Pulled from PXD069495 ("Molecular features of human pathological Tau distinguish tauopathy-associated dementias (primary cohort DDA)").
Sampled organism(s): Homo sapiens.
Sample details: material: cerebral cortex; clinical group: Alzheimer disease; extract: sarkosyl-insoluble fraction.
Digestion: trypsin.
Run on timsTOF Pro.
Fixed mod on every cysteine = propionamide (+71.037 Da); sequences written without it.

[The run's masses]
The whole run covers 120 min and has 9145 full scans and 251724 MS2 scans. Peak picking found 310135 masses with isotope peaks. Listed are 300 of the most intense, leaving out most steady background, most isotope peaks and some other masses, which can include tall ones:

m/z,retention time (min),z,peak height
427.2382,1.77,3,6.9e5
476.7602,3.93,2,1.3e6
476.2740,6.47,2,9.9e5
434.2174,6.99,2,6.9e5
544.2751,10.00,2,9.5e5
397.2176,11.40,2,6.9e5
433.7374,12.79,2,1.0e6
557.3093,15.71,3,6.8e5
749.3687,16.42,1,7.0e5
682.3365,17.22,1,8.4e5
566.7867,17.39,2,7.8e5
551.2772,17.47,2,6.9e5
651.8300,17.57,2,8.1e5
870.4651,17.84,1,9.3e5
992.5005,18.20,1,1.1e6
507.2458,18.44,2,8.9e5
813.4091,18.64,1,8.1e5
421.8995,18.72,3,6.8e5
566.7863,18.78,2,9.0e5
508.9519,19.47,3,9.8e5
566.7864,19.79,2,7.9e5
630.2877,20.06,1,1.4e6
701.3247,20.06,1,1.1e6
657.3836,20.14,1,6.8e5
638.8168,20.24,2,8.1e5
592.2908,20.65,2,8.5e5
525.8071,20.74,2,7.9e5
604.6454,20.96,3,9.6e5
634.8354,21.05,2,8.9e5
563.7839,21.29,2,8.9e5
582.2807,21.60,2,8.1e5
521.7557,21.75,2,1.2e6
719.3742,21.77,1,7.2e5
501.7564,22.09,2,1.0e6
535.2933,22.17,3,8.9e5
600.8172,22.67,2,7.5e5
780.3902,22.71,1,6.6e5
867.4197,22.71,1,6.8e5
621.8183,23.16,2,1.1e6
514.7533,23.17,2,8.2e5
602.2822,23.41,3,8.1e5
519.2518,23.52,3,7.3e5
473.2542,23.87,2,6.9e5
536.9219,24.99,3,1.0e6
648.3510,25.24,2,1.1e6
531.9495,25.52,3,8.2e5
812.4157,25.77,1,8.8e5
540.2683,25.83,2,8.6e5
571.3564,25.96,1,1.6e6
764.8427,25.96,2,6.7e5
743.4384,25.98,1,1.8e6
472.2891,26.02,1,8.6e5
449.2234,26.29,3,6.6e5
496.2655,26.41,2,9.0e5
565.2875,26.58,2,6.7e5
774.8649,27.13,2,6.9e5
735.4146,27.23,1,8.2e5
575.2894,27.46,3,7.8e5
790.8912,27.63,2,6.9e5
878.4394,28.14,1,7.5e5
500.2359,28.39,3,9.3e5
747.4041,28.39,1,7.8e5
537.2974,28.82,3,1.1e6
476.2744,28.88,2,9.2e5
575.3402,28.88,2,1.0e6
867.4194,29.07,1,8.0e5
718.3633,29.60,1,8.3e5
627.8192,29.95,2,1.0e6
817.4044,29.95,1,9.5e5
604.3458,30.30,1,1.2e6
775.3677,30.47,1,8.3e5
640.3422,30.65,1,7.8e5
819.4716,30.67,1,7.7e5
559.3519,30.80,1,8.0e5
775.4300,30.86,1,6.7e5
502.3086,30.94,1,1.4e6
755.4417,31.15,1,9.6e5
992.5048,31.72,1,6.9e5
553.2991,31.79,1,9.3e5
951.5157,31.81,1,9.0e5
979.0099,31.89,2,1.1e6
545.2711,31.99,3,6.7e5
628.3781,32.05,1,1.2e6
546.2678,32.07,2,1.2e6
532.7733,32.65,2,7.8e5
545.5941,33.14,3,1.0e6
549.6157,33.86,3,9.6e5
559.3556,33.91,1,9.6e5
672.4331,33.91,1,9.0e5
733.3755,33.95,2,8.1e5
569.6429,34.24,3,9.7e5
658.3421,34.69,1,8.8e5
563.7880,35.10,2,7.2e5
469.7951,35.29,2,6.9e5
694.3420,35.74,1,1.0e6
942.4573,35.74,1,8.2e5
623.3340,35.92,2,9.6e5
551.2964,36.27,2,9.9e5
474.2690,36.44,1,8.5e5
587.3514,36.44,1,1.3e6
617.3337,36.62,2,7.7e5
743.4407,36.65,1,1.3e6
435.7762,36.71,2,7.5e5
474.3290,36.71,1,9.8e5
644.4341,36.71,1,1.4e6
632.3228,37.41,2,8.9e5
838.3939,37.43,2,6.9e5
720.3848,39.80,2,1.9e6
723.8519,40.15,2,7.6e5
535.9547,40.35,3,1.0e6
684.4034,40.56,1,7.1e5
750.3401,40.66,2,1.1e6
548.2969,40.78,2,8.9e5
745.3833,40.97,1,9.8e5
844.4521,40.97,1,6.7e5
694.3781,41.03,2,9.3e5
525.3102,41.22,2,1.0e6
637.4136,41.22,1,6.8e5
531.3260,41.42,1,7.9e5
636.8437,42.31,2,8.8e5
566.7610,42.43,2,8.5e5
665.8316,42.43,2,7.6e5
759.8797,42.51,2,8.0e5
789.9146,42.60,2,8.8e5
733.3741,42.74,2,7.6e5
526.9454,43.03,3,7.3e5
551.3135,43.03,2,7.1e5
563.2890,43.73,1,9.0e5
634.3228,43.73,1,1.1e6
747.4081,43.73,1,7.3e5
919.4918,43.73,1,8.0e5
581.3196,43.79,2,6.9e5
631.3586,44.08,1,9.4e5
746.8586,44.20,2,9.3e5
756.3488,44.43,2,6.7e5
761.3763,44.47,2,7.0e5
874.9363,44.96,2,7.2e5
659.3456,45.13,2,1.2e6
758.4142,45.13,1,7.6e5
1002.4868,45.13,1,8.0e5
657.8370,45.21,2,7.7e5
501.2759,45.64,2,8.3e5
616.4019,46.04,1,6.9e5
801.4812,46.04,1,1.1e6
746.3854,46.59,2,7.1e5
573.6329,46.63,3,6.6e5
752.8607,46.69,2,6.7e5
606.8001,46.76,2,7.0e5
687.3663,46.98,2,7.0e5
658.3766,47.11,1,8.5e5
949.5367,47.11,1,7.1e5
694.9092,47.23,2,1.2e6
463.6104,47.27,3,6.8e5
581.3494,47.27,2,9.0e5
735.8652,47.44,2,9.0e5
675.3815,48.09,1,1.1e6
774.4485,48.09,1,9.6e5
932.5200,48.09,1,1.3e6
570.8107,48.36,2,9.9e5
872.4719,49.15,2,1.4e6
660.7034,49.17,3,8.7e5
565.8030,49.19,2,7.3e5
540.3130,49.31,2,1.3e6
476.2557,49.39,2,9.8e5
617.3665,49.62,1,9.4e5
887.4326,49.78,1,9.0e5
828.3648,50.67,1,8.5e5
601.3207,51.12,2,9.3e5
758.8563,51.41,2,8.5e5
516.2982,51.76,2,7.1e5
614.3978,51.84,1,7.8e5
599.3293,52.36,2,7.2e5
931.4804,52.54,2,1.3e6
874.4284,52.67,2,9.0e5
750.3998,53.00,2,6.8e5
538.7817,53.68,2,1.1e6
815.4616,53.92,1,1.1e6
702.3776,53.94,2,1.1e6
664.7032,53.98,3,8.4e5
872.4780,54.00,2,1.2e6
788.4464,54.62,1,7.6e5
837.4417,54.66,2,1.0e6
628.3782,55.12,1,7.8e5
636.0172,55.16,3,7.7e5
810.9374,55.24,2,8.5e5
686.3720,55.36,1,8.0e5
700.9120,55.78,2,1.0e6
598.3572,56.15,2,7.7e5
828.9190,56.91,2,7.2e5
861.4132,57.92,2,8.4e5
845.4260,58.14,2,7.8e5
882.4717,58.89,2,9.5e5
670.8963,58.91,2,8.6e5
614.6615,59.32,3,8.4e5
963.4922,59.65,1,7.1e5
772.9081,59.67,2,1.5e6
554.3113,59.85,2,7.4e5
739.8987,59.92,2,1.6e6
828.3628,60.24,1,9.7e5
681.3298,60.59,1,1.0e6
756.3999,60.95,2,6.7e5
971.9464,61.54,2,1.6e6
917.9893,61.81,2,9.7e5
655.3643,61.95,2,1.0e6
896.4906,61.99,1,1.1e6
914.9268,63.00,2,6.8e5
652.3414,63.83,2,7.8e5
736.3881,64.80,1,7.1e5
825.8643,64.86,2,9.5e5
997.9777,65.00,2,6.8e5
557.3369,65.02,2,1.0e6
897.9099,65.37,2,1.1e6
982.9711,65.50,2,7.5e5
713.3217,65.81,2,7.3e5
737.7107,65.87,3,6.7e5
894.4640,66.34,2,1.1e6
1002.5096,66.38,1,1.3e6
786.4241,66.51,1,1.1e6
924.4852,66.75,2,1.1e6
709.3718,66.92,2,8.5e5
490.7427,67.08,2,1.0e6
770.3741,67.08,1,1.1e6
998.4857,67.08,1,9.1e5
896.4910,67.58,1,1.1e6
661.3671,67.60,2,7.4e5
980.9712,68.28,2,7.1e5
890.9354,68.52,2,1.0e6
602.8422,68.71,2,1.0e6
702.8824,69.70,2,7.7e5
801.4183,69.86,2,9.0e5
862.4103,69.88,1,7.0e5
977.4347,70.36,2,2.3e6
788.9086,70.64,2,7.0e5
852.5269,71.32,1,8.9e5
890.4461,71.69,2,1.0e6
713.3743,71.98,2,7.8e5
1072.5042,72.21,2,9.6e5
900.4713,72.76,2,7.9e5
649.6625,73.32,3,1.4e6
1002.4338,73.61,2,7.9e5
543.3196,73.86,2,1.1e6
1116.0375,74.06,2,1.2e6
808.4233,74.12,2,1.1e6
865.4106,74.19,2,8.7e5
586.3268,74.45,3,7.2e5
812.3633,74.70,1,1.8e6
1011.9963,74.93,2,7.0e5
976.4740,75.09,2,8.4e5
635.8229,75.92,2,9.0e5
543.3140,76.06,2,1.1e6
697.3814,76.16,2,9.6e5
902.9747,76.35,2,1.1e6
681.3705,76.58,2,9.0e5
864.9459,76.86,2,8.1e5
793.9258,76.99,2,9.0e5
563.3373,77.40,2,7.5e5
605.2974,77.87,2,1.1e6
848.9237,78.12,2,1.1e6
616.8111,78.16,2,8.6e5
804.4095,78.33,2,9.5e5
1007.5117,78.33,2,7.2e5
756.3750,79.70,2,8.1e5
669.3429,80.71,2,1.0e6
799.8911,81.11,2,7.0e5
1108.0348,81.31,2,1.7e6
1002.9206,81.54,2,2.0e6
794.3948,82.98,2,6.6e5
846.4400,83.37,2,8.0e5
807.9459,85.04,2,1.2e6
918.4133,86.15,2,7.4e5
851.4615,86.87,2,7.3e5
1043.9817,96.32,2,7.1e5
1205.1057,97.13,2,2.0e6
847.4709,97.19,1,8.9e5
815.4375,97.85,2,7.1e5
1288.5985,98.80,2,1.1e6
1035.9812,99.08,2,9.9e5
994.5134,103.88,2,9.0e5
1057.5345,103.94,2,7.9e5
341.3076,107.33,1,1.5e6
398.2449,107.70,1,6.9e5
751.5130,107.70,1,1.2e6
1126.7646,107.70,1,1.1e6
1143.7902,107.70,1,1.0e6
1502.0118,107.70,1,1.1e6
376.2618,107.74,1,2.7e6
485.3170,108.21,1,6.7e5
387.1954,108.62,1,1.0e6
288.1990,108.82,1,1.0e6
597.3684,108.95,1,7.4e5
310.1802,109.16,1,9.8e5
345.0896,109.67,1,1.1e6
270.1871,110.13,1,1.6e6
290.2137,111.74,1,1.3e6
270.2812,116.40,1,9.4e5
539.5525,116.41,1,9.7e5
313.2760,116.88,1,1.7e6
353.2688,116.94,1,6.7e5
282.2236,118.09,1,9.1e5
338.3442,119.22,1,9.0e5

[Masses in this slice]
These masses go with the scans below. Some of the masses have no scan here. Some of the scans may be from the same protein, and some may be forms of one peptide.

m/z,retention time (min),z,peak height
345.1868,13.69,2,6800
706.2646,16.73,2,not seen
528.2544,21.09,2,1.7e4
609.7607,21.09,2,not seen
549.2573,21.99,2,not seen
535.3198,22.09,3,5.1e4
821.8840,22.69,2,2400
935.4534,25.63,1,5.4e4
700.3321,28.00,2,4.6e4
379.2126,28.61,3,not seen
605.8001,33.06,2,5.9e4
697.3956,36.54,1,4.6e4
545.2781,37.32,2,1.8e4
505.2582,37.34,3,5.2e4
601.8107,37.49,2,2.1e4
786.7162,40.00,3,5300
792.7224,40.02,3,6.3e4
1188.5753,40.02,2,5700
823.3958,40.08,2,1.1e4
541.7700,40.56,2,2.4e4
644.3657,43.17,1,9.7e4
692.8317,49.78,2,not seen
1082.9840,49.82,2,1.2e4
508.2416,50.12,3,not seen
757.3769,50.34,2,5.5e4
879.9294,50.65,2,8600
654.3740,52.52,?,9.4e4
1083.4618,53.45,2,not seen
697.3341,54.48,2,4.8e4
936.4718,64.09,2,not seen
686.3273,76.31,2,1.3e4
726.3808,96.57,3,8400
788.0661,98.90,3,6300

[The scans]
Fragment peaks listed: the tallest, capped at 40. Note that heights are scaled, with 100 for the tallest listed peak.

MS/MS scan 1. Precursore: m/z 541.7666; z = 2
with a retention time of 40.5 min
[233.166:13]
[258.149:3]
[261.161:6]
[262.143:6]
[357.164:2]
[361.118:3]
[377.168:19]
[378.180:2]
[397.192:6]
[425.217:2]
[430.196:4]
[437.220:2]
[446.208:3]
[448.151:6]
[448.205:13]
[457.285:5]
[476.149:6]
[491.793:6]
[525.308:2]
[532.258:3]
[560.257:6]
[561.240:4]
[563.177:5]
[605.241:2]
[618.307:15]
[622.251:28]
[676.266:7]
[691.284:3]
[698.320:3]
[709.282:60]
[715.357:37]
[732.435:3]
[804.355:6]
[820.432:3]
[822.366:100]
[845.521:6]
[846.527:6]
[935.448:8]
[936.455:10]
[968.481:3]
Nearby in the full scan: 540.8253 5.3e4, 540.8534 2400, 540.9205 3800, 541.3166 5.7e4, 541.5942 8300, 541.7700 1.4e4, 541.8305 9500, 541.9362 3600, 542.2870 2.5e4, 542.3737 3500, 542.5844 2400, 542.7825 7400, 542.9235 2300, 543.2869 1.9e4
Candidates:
#1 FILSCADDK [0.99]
Source protein: Platelet-activating factor acetylhydrolase IB subunit beta (PAFAH1B1, P43034)
Labelled peaks: y2+ (262.143), y3+ (377.168), y4+ (448.205), y5+ (622.251), y6+ (709.282), y7+ (822.366), y8+ (935.448), b2+ (261.161), y4-H2O+ (430.196), y7-H2O+ (804.355), a2+ (233.166), internal CAD (361.118), internal LSCA (446.208), internal SCAD (448.151), internal CADD (476.149)

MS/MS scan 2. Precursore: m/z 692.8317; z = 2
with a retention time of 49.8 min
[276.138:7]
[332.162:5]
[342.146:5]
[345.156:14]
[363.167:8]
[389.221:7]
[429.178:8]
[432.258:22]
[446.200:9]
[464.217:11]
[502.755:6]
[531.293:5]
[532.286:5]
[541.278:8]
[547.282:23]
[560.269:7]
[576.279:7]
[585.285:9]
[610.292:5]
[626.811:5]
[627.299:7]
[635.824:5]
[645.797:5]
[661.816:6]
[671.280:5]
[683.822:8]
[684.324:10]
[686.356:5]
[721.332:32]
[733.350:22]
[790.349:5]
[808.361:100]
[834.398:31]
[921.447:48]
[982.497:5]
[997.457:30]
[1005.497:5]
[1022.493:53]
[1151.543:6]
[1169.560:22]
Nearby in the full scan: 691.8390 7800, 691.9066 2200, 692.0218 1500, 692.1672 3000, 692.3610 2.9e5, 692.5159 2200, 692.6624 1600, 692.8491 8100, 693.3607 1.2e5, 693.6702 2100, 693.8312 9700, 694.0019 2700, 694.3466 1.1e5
Candidates:
#1 NTFTLSCDGSLR [0.99]
Source protein: Apolipoprotein B-100 (APOB, P04114)
Labelled peaks: y4+ (432.258), y5+ (547.282), y6+ (721.332), y7+ (808.361), y8+ (921.447), y9+ (1022.493), y10+ (1169.560), y10++ (585.285), b3+ (363.167), b4+ (464.217), y7-H2O+ (790.349), y10-H2O+ (1151.543), y10-H2O++ (576.279), y11-H2O++ (626.811), y11-NH3++ (627.299), b3-H2O+ (345.156), b4-H2O+ (446.200), b5-NH3+ (560.269), parent-H2O++ (683.822), parent-NH3++ (684.324)

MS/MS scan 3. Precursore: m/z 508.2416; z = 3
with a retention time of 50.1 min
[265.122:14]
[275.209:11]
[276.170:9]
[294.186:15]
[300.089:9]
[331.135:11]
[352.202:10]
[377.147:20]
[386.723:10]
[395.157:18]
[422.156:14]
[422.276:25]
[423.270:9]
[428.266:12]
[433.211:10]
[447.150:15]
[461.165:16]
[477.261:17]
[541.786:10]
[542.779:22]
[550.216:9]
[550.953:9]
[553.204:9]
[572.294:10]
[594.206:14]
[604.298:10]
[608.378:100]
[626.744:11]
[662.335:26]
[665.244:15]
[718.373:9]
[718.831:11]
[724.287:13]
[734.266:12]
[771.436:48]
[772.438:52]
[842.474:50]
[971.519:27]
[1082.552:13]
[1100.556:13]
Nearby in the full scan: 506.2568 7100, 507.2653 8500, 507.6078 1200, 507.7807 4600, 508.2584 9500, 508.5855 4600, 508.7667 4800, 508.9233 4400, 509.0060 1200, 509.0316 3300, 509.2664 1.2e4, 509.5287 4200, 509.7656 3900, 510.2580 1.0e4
Candidates:
#1 SN[Deamidated]GYEEAYSVFKK [0.95]
Source protein: Platelet-activating factor acetylhydrolase IB subunit beta (PAFAH1B1, P43034)
Labelled peaks: y2+ (275.209), y3+ (422.276), y5+ (608.378), y6+ (771.436), y7+ (842.474), y8+ (971.519), y9+ (1100.556), y8-H2O++ (477.261), y9-H2O+ (1082.552), y9-H2O++ (541.786), b7-H2O+ (734.266), internal FK (276.170), internal YEE (422.156)

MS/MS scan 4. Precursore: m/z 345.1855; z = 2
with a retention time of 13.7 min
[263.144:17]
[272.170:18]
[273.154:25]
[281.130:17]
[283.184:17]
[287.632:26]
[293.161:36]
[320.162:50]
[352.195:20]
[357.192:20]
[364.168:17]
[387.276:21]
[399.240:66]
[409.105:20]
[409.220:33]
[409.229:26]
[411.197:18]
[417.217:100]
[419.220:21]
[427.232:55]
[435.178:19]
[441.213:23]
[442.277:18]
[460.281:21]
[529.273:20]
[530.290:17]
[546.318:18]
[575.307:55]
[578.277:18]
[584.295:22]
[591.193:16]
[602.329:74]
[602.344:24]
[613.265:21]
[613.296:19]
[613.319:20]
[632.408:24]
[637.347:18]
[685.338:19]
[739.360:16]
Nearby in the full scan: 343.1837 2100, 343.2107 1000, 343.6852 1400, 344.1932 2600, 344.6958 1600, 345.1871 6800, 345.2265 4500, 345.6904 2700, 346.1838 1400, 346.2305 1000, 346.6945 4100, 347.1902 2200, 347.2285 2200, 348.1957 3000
Candidates:
#1 SGKPGPF [0.85]
Source protein: Platelet-activating factor acetylhydrolase IB subunit beta (PAFAH1B1, P43034)
Labelled peaks: y2+ (263.144), y3+ (320.162), y4+ (417.217), y6+ (602.329), b3+ (273.154), b5+ (427.232), y6-NH3++ (293.161), b4-H2O+ (352.195), b5-H2O+ (409.220), a5+ (399.240)

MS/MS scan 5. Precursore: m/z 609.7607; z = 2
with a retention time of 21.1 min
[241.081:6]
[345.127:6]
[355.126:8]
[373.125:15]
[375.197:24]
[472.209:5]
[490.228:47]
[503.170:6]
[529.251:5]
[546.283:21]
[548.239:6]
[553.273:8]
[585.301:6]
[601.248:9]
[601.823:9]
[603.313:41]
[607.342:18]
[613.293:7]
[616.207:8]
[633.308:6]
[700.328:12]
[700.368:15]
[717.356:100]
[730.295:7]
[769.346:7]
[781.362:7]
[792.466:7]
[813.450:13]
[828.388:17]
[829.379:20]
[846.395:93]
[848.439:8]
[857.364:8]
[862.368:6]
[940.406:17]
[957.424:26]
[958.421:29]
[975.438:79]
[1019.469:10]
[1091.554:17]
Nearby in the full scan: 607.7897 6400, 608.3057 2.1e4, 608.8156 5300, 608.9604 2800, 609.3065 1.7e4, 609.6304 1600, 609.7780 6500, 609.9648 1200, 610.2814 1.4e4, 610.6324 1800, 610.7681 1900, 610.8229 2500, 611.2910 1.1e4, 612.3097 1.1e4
Candidates: no peptide assigned

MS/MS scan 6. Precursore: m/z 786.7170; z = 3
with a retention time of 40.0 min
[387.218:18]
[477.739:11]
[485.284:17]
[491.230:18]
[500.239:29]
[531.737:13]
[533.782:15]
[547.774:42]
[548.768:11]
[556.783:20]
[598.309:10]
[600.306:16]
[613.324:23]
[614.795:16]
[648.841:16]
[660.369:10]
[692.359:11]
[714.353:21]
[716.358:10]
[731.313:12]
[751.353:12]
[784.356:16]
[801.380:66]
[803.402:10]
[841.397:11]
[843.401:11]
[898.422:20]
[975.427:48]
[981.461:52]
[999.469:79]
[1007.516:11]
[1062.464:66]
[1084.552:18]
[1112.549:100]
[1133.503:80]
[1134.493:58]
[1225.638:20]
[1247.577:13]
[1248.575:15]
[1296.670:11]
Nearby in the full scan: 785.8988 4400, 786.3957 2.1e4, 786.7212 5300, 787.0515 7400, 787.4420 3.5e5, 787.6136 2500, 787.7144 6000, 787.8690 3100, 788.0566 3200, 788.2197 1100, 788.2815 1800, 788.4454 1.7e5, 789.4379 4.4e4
Candidates:
#1 MVRPNQDGTLIASCSNDQT[Dehydrated]VR [0.75]
#2 MVRPNQDGTLIASCSND[Dehydrated]QTVR [0.05]
Localization is not certain.
Source protein: Platelet-activating factor acetylhydrolase IB subunit beta (PAFAH1B1, P43034)
Labelled peaks, assuming the first: y4+ (485.284), y5+ (600.306), y6+ (714.353), y7+ (801.380), y8+ (975.427), y9+ (1062.464), y9++ (531.737), y10+ (1133.503), b3+ (387.218), b5+ (598.309), b7+ (841.397), b8+ (898.422), b9+ (999.469), b9++ (500.239), b10+ (1112.549), b10++ (556.783), b11+ (1225.638), b11++ (613.324), b12+ (1296.670), b12++ (648.841), b13++ (692.359), y7-NH3+ (784.356), y11-H2O++ (614.795), b9-H2O+ (981.461), b9-H2O++ (491.230), b10-H2O++ (547.774), a10+ (1084.552)

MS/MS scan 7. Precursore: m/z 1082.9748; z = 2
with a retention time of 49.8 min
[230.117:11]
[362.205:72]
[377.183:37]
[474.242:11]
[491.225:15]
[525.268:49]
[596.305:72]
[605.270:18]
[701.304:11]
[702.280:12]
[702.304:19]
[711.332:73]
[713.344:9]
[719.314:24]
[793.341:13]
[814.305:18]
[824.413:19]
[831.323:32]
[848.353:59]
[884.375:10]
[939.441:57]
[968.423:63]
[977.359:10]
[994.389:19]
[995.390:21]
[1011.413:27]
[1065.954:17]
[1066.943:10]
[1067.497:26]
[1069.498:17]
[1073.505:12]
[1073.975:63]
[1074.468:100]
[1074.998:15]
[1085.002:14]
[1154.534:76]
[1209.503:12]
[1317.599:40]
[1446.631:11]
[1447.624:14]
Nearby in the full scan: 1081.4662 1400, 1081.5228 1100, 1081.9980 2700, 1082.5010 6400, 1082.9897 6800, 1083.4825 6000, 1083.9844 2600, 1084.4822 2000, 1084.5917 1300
Candidates:
#1 TQFNNNEYSQDLDAYNTK [0.99]
Source protein: Apolipoprotein B-100 (APOB, P04114)
Labelled peaks: y3+ (362.205), y4+ (525.268), y5+ (596.305), y6+ (711.332), y7+ (824.413), y8+ (939.441), y9+ (1067.497), y10+ (1154.534), y11+ (1317.599), y12+ (1446.631), y16++ (968.423), b2+ (230.117), b3+ (377.183), b4+ (491.225), b5+ (605.270), b6+ (719.314), b7+ (848.353), b8+ (1011.413), b6-H2O+ (701.304), b6-NH3+ (702.280), b7-NH3+ (831.323), b8-NH3+ (994.389), parent-H2O++ (1073.975), parent-NH3++ (1074.468), b8-NH3+ isotope (995.390), y12+ isotope (1447.624)

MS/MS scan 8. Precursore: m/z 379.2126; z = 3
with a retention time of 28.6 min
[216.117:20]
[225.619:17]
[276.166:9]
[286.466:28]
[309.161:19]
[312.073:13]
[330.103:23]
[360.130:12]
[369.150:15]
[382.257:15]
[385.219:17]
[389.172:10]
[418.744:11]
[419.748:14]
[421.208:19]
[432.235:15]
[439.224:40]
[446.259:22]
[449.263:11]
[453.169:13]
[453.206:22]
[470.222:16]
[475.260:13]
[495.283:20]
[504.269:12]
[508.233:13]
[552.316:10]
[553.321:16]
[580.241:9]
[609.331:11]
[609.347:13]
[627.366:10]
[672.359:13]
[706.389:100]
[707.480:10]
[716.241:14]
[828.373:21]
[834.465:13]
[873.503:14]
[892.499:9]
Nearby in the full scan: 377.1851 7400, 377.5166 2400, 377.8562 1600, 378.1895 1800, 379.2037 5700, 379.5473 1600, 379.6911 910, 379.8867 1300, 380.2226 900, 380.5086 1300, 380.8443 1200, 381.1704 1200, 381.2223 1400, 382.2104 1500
Candidates:
#1 FPGKPGIYTR [0.99]
Source protein: Apolipoprotein B-100 (APOB, P04114)
Labelled peaks: y2+ (276.166), y3+ (439.224), y4+ (552.316), y5+ (609.331), y6+ (706.389), y8++ (446.259), y8-H2O+ (873.503)

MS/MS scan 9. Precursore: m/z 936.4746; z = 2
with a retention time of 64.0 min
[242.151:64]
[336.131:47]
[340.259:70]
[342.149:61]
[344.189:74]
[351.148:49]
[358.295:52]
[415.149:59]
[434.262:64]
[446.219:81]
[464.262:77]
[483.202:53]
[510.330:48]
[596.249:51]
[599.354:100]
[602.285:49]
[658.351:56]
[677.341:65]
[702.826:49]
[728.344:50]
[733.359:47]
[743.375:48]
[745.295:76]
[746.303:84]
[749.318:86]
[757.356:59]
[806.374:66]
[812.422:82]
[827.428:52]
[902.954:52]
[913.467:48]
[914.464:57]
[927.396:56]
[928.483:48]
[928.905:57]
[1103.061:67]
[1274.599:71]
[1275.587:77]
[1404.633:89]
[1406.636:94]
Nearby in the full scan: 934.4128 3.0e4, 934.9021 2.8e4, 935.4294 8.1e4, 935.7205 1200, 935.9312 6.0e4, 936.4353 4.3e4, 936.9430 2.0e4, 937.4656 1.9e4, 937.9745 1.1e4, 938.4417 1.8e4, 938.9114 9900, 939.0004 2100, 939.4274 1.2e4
Candidates:
#1 LLLQMDSSATAYGSTVSK [0.90]
Source protein: Apolipoprotein B-100 (APOB, P04114)
Labelled peaks: y4+ (434.262), y8+ (812.422), y9+ (913.467), y14+ (1404.633), y14++ (702.826), b3+ (340.259), b5+ (599.354)

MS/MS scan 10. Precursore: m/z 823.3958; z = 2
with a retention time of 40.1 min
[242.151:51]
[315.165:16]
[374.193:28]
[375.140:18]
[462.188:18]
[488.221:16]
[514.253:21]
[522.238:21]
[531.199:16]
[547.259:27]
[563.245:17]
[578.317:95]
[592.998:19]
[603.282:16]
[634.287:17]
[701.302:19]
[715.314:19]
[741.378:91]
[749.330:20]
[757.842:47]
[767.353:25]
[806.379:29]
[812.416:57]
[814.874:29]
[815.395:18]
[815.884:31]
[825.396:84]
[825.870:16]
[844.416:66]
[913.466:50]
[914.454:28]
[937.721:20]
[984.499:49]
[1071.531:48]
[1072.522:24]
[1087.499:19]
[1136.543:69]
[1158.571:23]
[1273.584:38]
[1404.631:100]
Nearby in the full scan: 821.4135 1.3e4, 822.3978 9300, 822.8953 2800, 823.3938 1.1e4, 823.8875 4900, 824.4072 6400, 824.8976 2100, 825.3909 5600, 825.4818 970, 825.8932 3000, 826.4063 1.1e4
Compared with scan 9, this peptide measures about 226.16 Da lighter. Recurring here: scan 9's y8+, y9+ and y14+.
Candidates:
#1 LQMDSSATAYGSTVSK [0.99]
Source protein: Apolipoprotein B-100 (APOB, P04114)
Labelled peaks: y6+ (578.317), y7+ (741.378), y8+ (812.416), y9+ (913.466), y10+ (984.499), y11+ (1071.531), y12+ (1158.571), y13+ (1273.584), y14+ (1404.631), b2+ (242.151), b4+ (488.221), y15-H2O++ (757.842), b7-H2O+ (715.314), parent-NH3++ (814.874)

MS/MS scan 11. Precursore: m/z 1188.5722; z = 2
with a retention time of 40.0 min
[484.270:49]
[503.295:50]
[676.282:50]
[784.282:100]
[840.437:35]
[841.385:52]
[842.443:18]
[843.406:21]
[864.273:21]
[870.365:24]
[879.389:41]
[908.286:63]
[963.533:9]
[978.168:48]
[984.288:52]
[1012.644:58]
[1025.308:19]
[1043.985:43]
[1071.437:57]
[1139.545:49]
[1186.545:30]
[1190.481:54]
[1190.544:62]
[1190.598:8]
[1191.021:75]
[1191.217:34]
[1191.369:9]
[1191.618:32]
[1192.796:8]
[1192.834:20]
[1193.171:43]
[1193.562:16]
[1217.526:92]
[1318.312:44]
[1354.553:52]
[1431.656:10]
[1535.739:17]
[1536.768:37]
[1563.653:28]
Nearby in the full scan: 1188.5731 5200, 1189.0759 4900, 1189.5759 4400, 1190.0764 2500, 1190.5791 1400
Candidates:
#1 MVRPNQDGTLIASCSNDQTVR [0.60]
Source protein: Platelet-activating factor acetylhydrolase IB subunit beta (PAFAH1B1, P43034), if the peptide is right
Labelled peaks: y4+ (503.295), y14+ (1535.739), b4+ (484.270), b7+ (841.385)

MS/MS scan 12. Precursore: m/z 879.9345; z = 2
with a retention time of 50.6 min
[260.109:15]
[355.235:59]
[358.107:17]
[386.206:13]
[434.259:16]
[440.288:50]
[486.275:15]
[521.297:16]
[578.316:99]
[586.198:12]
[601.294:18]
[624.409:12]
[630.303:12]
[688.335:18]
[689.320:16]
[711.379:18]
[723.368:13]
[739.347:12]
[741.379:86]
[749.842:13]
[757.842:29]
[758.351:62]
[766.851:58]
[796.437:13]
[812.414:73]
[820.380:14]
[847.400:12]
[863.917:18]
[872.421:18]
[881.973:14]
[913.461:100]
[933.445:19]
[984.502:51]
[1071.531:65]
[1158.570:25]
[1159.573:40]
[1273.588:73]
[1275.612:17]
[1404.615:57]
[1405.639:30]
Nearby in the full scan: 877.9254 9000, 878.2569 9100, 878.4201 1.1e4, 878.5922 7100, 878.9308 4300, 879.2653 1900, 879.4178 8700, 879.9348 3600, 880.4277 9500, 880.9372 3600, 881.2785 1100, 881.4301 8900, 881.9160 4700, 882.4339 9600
Against scan 10, this peptide measures about 113.08 Da heavier. Shared peaks include that scan's y7+, y8+, y9+, y10+, y11+, y12+, y13+ and y14+. Shifted by that mass: that scan's b2+ to 355.235 (b3+ here), b4+ to 601.294 (b5+ here).
Candidates:
#1 LLQMDSSATAYGSTVSK [0.99]
Source protein: Apolipoprotein B-100 (APOB, P04114)
Labelled peaks: y4+ (434.259), y5+ (521.297), y6+ (578.316), y7+ (741.379), y8+ (812.414), y9+ (913.461), y10+ (984.502), y11+ (1071.531), y12+ (1158.570), y13+ (1273.588), y14+ (1404.615), y15++ (766.851), b3+ (355.235), b4+ (486.275), b5+ (601.294), b6+ (688.335), y7-H2O+ (723.368), y15-H2O++ (757.842), b7-NH3+ (758.351), internal QM (260.109)

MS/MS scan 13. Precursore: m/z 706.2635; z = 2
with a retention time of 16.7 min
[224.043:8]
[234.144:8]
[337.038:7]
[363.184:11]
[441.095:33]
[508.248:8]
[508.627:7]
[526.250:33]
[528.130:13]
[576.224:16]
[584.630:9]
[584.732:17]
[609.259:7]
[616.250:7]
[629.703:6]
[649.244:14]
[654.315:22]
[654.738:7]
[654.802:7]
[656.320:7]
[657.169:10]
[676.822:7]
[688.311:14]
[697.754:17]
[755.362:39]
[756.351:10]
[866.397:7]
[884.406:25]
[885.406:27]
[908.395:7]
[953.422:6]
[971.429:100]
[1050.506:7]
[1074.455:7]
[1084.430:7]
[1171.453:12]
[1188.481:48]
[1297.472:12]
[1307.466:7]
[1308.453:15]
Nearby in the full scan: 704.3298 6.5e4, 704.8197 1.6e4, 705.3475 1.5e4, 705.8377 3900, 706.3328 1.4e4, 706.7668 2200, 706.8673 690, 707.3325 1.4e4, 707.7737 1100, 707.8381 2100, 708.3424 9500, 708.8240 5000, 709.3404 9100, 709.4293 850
Candidates: unassigned

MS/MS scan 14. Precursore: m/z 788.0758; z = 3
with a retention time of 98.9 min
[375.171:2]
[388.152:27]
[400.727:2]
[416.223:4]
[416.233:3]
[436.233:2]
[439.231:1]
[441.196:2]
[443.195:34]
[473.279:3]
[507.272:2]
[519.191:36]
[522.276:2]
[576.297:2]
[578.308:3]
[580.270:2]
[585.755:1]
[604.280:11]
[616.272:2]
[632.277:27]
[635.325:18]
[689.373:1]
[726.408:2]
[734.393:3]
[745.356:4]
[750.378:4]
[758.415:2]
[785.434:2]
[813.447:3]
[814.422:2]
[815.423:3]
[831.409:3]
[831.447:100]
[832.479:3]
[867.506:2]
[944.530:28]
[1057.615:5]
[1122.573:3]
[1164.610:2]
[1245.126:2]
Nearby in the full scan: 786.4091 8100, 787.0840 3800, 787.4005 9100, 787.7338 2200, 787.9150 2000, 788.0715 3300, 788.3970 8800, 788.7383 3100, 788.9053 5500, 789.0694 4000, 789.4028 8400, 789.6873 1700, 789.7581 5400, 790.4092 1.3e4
Candidates:
#1 CSLLVLENELNAELGLSGASMK [0.60]
Source protein: Apolipoprotein B-100 (APOB, P04114), if the peptide is right
Labelled peaks: y6+ (580.270), y8+ (750.378), b3+ (375.171)

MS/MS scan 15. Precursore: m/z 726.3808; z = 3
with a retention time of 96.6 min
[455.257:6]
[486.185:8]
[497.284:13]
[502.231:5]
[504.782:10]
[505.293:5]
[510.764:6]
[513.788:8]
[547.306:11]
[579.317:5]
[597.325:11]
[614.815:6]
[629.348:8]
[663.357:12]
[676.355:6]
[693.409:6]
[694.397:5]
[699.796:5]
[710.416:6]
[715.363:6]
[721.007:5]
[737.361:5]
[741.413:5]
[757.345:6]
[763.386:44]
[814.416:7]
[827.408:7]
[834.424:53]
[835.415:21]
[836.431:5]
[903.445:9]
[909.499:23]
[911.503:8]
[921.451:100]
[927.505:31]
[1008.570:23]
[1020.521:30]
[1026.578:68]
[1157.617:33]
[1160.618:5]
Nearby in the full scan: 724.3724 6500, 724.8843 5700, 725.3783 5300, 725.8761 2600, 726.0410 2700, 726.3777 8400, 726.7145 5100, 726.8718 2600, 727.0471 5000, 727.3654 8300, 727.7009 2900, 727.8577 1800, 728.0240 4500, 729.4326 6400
Candidates:
#1 VIFHPVFSVMVSASEDATIK [0.99]
Source protein: Platelet-activating factor acetylhydrolase IB subunit beta (PAFAH1B1, P43034)
Labelled peaks: y5+ (547.306), y6+ (676.355), y7+ (763.386), y8+ (834.424), y9+ (921.451), y10+ (1020.521), y10++ (510.764), b4+ (497.284), b6+ (693.409), b8+ (927.505), b9+ (1026.578), b9++ (513.788), b10+ (1157.617), b10++ (579.317), y9-H2O+ (903.445), b8-H2O+ (909.499), b8-H2O++ (455.257), b9-H2O+ (1008.570), b9-H2O++ (504.782), b12-H2O++ (663.357)

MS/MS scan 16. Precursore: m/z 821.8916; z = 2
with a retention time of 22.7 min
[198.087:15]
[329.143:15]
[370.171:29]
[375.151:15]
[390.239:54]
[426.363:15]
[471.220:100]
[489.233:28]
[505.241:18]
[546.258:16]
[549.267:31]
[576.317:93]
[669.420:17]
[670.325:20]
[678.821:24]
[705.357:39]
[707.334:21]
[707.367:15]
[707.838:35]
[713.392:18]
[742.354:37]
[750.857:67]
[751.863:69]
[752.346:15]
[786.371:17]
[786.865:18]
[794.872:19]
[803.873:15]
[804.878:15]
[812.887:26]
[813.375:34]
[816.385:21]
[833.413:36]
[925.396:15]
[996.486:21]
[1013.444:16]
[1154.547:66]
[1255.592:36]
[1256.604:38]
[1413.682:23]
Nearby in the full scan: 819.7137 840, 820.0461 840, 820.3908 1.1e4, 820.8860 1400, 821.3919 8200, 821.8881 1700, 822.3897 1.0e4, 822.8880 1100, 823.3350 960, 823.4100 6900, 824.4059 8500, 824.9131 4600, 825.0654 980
Candidates:
#1 AASGTTGTYQEWKDK [0.99]
Source protein: Apolipoprotein B-100 (APOB, P04114)
Labelled peaks: y3+ (390.239), y4+ (576.317), y5+ (705.357), y6+ (833.413), y7+ (996.486), y8++ (549.267), y9+ (1154.547), y10+ (1255.592), y11++ (678.821), y12+ (1413.682), y12++ (707.334), y13++ (750.857), y14++ (786.371), b6+ (489.233), b7+ (546.258), y6-NH3+ (816.385), y11-NH3++ (670.325), b5-H2O+ (370.171), b6-H2O+ (471.220), parent-H2O++ (812.887), parent-NH3++ (813.375), y12++ isotope (707.838), y10+ isotope (1256.604)

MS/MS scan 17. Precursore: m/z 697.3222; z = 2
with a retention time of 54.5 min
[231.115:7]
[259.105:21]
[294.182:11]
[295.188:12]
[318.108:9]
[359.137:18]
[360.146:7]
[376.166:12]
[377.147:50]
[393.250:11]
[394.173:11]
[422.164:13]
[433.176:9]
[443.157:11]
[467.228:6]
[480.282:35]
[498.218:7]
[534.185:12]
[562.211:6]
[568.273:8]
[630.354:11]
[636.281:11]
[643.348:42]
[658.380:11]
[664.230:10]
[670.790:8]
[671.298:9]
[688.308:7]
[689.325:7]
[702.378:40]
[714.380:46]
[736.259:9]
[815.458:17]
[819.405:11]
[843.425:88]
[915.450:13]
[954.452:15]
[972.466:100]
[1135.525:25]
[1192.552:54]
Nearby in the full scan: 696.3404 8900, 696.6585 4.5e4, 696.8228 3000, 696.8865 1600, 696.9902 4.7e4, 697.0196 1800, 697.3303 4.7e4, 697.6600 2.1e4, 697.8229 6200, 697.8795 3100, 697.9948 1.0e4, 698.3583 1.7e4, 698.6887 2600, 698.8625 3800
Candidates:
#1 SNGYEEAYSVFK [0.99]
Source protein: Platelet-activating factor acetylhydrolase IB subunit beta (PAFAH1B1, P43034)
Labelled peaks: y2+ (294.182), y3+ (393.250), y4+ (480.282), y5+ (643.348), y6+ (714.380), y7+ (843.425), y8+ (972.466), y9+ (1135.525), y9++ (568.273), y10+ (1192.552), b3+ (259.105), b4+ (422.164), y8-H2O+ (954.452), b5-NH3+ (534.185), a4+ (394.173), parent-H2O++ (688.308)

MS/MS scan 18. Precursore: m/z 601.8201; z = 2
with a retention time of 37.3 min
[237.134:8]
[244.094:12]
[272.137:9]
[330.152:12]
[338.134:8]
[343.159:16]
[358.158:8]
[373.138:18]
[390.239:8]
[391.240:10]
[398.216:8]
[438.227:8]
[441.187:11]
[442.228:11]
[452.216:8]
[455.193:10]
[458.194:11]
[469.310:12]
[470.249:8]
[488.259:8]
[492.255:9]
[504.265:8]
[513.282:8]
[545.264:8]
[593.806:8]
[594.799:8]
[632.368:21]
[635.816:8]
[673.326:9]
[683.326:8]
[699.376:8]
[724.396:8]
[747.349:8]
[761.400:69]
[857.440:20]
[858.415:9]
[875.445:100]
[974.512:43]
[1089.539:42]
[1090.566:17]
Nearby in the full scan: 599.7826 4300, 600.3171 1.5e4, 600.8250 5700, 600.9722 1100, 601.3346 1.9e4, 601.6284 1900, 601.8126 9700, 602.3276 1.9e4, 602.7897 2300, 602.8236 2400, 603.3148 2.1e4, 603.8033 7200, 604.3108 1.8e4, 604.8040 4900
Candidates:
#1 LDVNEELDKK [0.99]
Source protein: Platelet-activating factor acetylhydrolase IB subunit beta (PAFAH1B1, P43034)
Labelled peaks: y6+ (761.400), y7+ (875.445), y7++ (438.227), y8+ (974.512), y9+ (1089.539), b4+ (442.228), y7-H2O+ (857.440), y7-NH3+ (858.415), internal NE (244.094), internal VNE (343.159), internal ELD (358.158)

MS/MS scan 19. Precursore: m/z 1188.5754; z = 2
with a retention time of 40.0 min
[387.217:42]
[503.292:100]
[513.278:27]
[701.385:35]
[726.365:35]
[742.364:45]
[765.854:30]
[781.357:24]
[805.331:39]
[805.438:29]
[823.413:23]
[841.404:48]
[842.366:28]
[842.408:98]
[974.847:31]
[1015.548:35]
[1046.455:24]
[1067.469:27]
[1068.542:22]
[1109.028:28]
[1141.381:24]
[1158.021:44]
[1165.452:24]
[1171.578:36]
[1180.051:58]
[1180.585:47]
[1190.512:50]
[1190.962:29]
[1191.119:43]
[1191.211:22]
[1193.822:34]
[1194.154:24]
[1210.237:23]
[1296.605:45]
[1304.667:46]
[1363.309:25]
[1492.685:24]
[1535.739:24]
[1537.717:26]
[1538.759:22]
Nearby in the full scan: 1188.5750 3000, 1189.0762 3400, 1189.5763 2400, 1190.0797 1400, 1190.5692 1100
Candidates:
#1 MVRPNQDGTLIASCSNDQTVR [0.60]
Source protein: Platelet-activating factor acetylhydrolase IB subunit beta (PAFAH1B1, P43034), if the peptide is right
Labelled peaks: y4+ (503.292), y14+ (1535.739), b3+ (387.217), b6+ (726.365), b7+ (841.404), parent-NH3++ (1180.051)

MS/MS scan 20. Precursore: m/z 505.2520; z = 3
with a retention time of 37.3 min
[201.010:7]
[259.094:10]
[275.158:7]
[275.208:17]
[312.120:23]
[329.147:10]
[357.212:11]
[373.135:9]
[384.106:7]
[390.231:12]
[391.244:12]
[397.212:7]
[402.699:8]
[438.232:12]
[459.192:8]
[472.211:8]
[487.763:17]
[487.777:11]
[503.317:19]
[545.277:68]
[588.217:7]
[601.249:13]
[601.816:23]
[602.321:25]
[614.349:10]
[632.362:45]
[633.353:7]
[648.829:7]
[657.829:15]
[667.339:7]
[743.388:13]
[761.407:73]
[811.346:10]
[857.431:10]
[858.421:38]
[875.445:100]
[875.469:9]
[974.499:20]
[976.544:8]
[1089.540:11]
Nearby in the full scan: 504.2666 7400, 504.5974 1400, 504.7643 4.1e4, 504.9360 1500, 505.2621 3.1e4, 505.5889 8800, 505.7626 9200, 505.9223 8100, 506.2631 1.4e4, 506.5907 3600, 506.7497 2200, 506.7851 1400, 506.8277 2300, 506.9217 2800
Compared with scan 18, the neutral mass is about 311.11 Da heavier. Recurring here: that scan's y6+, y7+, y7++, y8+ and y9+.
Candidates:
#1 [Glu->pyro-Glu]-EAELDVNEELDKK [0.75]
Source protein: Platelet-activating factor acetylhydrolase IB subunit beta (PAFAH1B1, P43034), if the peptide is right
Labelled peaks: y2+ (275.208), y3+ (390.231), y4+ (503.317), y5+ (632.362), y6+ (761.407), y7+ (875.445), y7++ (438.232), y8+ (974.499), y8++ (487.763), y9+ (1089.540), y9++ (545.277), y10++ (601.816), b3+ (312.120), y5-H2O+ (614.349), y6-H2O+ (743.388), y7-H2O+ (857.431), y7-NH3+ (858.421), y11-NH3++ (657.829), internal EE (259.094), internal DVN (329.147), internal LDK (357.212), internal NEE (373.135), y10++ isotope (602.321)

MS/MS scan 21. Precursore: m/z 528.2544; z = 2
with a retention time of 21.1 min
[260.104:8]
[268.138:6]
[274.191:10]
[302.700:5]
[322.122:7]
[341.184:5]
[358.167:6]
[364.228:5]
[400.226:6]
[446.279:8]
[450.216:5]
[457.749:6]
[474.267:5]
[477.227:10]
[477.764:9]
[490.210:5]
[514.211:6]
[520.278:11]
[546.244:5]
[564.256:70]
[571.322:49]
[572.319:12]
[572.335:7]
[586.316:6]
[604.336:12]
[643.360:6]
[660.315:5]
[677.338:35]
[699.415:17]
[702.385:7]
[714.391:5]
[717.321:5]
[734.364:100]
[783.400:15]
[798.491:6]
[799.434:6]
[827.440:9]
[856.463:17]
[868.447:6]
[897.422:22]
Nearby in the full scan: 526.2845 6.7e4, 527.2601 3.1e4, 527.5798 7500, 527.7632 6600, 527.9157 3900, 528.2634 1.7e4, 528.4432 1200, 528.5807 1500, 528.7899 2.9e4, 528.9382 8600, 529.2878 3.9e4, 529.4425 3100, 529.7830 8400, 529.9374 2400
Candidates:
#1 GTYGLSCQR [0.99]
Source protein: Apolipoprotein B-100 (APOB, P04114)
Labelled peaks: y3+ (477.227), y4+ (564.256), y5+ (677.338), y6+ (734.364), y7+ (897.422), y4-H2O+ (546.244), y5-NH3+ (660.315), y6-NH3+ (717.321)

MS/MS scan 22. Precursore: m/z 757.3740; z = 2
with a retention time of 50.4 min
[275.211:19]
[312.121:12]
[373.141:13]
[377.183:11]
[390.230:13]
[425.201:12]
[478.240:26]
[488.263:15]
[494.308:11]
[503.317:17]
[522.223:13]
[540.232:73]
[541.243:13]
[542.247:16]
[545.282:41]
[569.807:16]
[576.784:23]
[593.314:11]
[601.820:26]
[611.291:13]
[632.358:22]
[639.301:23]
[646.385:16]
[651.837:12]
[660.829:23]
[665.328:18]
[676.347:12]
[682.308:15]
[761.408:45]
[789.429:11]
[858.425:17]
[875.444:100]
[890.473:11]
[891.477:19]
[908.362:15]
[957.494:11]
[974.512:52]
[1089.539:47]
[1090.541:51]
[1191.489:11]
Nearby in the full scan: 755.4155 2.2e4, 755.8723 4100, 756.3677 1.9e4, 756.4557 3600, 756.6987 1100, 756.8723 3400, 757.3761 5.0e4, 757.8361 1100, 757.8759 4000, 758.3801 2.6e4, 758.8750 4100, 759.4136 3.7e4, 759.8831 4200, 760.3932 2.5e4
Compared with scan 18, the neutral mass is about 311.11 Da heavier. Shared peaks include scan 18's y6+, y7+, y8+ and y9+.
Candidates:
#1 [Glu->pyro-Glu]-EAELDVNEELDKK [0.70]
Source protein: Platelet-activating factor acetylhydrolase IB subunit beta (PAFAH1B1, P43034), if the peptide is right
Labelled peaks: y2+ (275.211), y3+ (390.230), y4+ (503.317), y5+ (632.358), y6+ (761.408), y7+ (875.444), y8+ (974.512), y9+ (1089.539), y9++ (545.282), y10++ (601.820), b3+ (312.121), b4+ (425.201), b5+ (540.232), b6+ (639.301), y7-NH3+ (858.425), y8-NH3+ (957.494), y10-NH3++ (593.314), b5-H2O+ (522.223), y9+ isotope (1090.541)

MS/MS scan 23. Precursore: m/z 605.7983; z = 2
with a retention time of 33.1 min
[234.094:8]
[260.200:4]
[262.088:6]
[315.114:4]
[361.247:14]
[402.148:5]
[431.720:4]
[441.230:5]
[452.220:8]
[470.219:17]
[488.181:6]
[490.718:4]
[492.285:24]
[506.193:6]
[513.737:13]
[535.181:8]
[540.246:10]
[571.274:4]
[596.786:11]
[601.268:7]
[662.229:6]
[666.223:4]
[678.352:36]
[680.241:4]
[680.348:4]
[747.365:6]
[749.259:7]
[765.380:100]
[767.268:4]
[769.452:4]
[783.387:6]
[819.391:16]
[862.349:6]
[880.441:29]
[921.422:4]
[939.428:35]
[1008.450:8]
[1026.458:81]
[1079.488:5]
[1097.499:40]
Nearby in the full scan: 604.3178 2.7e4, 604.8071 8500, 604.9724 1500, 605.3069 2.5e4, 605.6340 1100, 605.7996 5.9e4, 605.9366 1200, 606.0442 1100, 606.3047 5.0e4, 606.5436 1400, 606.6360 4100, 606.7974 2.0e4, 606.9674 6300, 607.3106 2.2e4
Candidates:
#1 LASCSADMTIK [0.99]
Source protein: Platelet-activating factor acetylhydrolase IB subunit beta (PAFAH1B1, P43034)
Labelled peaks: y2+ (260.200), y3+ (361.247), y4+ (492.285), y6+ (678.352), y7+ (765.380), y8+ (939.428), y8++ (470.219), y9+ (1026.458), y9++ (513.737), y10+ (1097.499), y7-H2O+ (747.365), y8-H2O+ (921.422), y9-H2O+ (1008.450), y10-H2O+ (1079.488), y10-H2O++ (540.246), parent-H2O++ (596.786), internal SC (262.088)

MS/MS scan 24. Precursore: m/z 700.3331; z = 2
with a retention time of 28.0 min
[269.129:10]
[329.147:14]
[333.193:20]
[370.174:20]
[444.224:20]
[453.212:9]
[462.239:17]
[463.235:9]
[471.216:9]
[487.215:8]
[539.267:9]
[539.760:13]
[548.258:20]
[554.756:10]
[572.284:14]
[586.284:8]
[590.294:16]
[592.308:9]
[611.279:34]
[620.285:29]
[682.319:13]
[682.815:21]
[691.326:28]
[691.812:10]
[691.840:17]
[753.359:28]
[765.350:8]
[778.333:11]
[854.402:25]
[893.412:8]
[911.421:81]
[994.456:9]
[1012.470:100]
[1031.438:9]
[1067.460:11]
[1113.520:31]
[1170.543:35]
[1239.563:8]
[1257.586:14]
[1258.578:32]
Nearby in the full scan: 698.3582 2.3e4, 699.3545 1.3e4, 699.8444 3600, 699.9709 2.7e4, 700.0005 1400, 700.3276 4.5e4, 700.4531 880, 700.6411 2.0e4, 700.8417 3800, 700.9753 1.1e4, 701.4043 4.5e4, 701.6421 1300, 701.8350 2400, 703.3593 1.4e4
Compared with scan 16, this peptide measures about 243.12 Da lighter. Shifted by that mass: scan 16's y4+ to 333.193 (y2+ here), y5+ to 462.239 (y3+ here), y6+ to 590.294 (y4+ here), y7+ to 753.359 (y5+ here), y9+ to 911.421 (y7+ here).
Candidates:
#1 AASGTTGTYQEWK [0.99]
Source protein: Apolipoprotein B-100 (APOB, P04114)
Labelled peaks: y2+ (333.193), y3+ (462.239), y4+ (590.294), y5+ (753.359), y6+ (854.402), y7+ (911.421), y8+ (1012.470), y9+ (1113.520), y10+ (1170.543), y11+ (1257.586), b11+ (1067.460), y3-H2O+ (444.224), y4-H2O+ (572.284), y7-H2O+ (893.412), y8-H2O+ (994.456), y9-H2O++ (548.258), y11-H2O+ (1239.563), y11-H2O++ (620.285), b4-H2O+ (269.129), b5-H2O+ (370.174), b6-H2O+ (471.216), parent-H2O++ (691.326), parent-NH3++ (691.812)

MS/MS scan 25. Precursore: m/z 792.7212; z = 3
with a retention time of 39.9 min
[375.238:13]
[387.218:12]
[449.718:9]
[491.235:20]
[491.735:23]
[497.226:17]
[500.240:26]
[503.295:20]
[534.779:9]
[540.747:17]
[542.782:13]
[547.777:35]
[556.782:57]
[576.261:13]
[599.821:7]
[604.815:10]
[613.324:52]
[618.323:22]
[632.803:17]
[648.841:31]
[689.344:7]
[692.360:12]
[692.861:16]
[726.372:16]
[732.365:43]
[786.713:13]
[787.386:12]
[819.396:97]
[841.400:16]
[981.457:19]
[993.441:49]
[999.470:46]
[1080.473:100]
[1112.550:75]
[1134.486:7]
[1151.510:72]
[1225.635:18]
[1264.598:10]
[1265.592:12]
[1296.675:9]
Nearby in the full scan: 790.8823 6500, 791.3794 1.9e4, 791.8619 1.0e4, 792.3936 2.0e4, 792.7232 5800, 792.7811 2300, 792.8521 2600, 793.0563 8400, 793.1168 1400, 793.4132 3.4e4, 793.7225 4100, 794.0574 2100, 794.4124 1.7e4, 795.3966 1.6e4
Candidates:
#1 MVRPNQDGTLIASCSNDQTVR [0.99]
Source protein: Platelet-activating factor acetylhydrolase IB subunit beta (PAFAH1B1, P43034)
Labelled peaks: y3+ (375.238), y4+ (503.295), y5+ (618.323), y6+ (732.365), y7+ (819.396), y8+ (993.441), y8++ (497.226), y9+ (1080.473), y9++ (540.747), y10+ (1151.510), y10++ (576.261), y11+ (1264.598), y11++ (632.803), y12++ (689.344), b3+ (387.218), b6+ (726.372), b7+ (841.400), b8++ (449.718), b9+ (999.470), b9++ (500.240), b10+ (1112.550), b10++ (556.782), b11+ (1225.635), b11++ (613.324), b12+ (1296.675), b12++ (648.841), b13++ (692.360), y10-NH3+ (1134.486), b9-H2O+ (981.457), b9-H2O++ (491.235), b10-H2O++ (547.777), b11-NH3++ (604.815), parent-H2O+++ (786.713), b9-H2O++ isotope (491.735), b13++ isotope (692.861), y11+ isotope (1265.592)

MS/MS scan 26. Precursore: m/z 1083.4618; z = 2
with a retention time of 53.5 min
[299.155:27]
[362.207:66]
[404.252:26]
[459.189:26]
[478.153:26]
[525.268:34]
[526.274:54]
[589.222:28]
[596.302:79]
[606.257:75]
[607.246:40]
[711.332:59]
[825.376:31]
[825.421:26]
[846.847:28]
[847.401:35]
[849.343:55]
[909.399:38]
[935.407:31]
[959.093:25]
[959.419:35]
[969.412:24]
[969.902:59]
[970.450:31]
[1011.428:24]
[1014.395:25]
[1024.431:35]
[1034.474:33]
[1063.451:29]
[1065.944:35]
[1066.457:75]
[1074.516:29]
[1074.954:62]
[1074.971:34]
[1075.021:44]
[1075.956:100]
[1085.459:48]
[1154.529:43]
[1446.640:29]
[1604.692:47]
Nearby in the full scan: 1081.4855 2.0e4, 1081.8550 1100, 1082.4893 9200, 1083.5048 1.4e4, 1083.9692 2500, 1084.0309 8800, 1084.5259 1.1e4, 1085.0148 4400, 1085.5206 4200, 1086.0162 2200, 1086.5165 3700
Relative to scan 7, the neutral mass is about 0.97 Da heavier. Shared peaks include scan 7's y3+, y4+, y5+, y6+, y10+ and y12+. Shifted by that mass: scan 7's b5+ to 606.257, b7+ to 849.343.
Candidates:
#1 TQFNN[Deamidated]NEYSQDLDAYNTK [0.60]
#2 TQ[Deamidated]FNNNEYSQDLDAYNTK [0.20]
#3 TQFN[Deamidated]NNEYSQDLDAYNTK [0.10]
Localization is not certain.
Source protein: Apolipoprotein B-100 (APOB, P04114)
Labelled peaks, assuming the first: y3+ (362.207), y4+ (525.268), y5+ (596.302), y6+ (711.332), y10+ (1154.529), y12+ (1446.640), b5+ (606.257), b7+ (849.343), y17-NH3++ (1024.431), b5-NH3+ (589.222), parent-NH3++ (1074.954)

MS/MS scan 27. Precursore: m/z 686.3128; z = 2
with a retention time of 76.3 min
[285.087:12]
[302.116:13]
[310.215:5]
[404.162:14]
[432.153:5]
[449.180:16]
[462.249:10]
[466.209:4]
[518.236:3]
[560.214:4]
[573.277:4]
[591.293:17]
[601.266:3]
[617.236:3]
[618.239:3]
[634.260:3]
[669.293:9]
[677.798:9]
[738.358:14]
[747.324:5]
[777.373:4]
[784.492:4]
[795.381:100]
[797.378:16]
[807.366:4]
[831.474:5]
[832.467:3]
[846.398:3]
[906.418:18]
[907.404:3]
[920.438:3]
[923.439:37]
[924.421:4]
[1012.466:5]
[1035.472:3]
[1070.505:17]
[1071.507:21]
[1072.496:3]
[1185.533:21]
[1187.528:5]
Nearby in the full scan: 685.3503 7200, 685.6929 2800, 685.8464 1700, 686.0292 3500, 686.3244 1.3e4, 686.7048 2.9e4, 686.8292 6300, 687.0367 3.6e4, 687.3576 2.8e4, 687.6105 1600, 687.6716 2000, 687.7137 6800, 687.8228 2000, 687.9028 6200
Candidates:
#1 WDFQGFECIR [0.99]
Source protein: Platelet-activating factor acetylhydrolase IB subunit beta (PAFAH1B1, P43034)
Labelled peaks: y3+ (462.249), y4+ (591.293), y5+ (738.358), y6+ (795.381), y7+ (923.439), y8+ (1070.505), y9+ (1185.533), b2+ (302.116), b3+ (449.180), b5+ (634.260), y4-H2O+ (573.277), y6-H2O+ (777.373), y7-NH3+ (906.418), b4-NH3+ (560.214), b5-NH3+ (617.236), parent-NH3++ (677.798), y8+ isotope (1071.507)

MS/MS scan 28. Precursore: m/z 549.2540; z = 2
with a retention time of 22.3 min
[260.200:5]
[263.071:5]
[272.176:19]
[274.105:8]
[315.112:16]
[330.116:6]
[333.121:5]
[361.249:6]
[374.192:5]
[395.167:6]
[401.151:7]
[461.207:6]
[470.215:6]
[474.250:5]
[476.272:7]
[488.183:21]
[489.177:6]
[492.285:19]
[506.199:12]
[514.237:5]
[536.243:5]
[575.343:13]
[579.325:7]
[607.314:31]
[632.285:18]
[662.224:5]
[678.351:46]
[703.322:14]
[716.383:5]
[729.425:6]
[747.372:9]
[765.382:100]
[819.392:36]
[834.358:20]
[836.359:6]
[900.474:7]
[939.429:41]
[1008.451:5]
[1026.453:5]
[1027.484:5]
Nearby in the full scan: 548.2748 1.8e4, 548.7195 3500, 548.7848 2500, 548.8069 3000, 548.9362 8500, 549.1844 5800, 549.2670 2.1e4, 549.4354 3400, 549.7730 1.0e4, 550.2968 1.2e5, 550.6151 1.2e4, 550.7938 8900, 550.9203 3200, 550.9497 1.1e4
Compared with scan 23, the neutral mass is about 113.09 Da lighter. Recurring here: scan 23's y2+, y3+, y4+, y6+, y7+, y8+, y8++ and y9+.
Candidates:
#1 ASCSADMTIK [0.99]
Source protein: Platelet-activating factor acetylhydrolase IB subunit beta (PAFAH1B1, P43034)
Labelled peaks: y2+ (260.200), y3+ (361.249), y4+ (492.285), y5+ (607.314), y6+ (678.351), y7+ (765.382), y8+ (939.429), y8++ (470.215), y9+ (1026.453), b3+ (333.121), y7-H2O+ (747.372), y7-H2O++ (374.192), y8-H2O++ (461.207), y9-H2O+ (1008.451), b3-H2O+ (315.112), internal SAD (274.105)

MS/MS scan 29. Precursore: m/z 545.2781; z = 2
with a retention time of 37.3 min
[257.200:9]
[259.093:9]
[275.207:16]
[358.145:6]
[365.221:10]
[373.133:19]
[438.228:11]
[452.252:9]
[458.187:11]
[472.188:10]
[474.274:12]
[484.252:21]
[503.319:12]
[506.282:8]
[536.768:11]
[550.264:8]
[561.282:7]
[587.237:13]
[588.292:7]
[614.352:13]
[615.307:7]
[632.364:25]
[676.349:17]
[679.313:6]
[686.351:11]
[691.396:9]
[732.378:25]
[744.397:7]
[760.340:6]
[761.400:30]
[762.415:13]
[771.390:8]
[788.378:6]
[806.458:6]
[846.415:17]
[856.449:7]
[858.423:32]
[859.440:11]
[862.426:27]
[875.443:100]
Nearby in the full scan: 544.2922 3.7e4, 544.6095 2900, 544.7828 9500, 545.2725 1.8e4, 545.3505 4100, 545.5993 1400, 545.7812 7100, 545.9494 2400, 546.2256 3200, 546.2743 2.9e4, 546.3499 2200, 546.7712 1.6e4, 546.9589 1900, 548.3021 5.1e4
Compared with scan 18, the neutral mass is about 113.08 Da lighter. Shared peaks include scan 18's y6+, y7+ and y7++.
Candidates:
#1 DVNEELDKK [0.99]
Source protein: Platelet-activating factor acetylhydrolase IB subunit beta (PAFAH1B1, P43034)
Labelled peaks: y2+ (275.207), y4+ (503.319), y5+ (632.364), y6+ (761.400), y7+ (875.443), y7++ (438.228), b4+ (458.187), b5+ (587.237), y5-H2O+ (614.352), y7-NH3+ (858.423), parent-NH3++ (536.768), internal EE (259.093), internal NEE (373.133)

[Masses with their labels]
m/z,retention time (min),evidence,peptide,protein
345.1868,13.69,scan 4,SGKPGPF,PAFAH1B1
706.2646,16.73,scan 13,not assigned,-
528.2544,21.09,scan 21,GTYGLSCQR,APOB
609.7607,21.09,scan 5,not assigned,-
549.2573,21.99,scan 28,ASCSADMTIK,PAFAH1B1
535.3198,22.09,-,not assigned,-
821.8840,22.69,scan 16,AASGTTGTYQEWKDK,APOB
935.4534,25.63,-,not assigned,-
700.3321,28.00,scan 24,AASGTTGTYQEWK,APOB
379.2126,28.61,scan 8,FPGKPGIYTR,APOB
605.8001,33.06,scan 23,LASCSADMTIK,PAFAH1B1
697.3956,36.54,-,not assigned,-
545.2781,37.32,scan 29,DVNEELDKK,PAFAH1B1
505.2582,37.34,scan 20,[Glu->pyro-Glu]-EAELDVNEELDKK (uncertain),"PAFAH1B1, if the peptide is right"
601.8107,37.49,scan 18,LDVNEELDKK,PAFAH1B1
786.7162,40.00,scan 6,MVRPNQDGTLIASCSNDQT[Dehydrated]VR (site uncertain),PAFAH1B1
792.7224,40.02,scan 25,MVRPNQDGTLIASCSNDQTVR,PAFAH1B1
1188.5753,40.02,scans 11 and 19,MVRPNQDGTLIASCSNDQTVR (uncertain),"PAFAH1B1, if the peptide is right"
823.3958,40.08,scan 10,LQMDSSATAYGSTVSK,APOB
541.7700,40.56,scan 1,FILSCADDK,PAFAH1B1
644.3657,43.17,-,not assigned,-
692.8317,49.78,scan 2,NTFTLSCDGSLR,APOB
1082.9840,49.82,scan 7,TQFNNNEYSQDLDAYNTK,APOB
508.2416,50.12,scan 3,SN[Deamidated]GYEEAYSVFKK,PAFAH1B1
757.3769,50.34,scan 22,[Glu->pyro-Glu]-EAELDVNEELDKK (uncertain),"PAFAH1B1, if the peptide is right"
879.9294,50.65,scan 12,LLQMDSSATAYGSTVSK,APOB
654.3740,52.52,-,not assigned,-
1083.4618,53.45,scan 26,TQFNN[Deamidated]NEYSQDLDAYNTK (site uncertain),APOB
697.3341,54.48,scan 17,SNGYEEAYSVFK,PAFAH1B1
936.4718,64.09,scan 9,LLLQMDSSATAYGSTVSK,APOB
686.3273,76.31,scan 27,WDFQGFECIR,PAFAH1B1
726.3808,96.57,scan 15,VIFHPVFSVMVSASEDATIK,PAFAH1B1
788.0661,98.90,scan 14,CSLLVLENELNAELGLSGASMK (uncertain),"APOB, if the peptide is right"

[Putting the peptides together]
- Scans 1, 3, 4, 6, 15, 17, 18, 23, 25, 27, 28 and 29: 11 peptides of Platelet-activating factor acetylhydrolase IB subunit beta (PAFAH1B1, P43034). These scans cover residues 21-33, 37-46, 114-133, 165-175, 177-186, 239-259, 304-310 and 352-360 of its 410 residues. Scans 11, 19, 20 and 22 may belong here too.
- Scans 2, 7, 8, 9, 10, 12, 16, 21, 24 and 26: 9 peptides of Apolipoprotein B-100 (APOB, P04114). These scans cover residues 1146-1163, 1416-1427, 1499-1507, 1985-2002, 4133-4147 and 4204-4213 of its 4563 residues. Scan 14 may belong here too.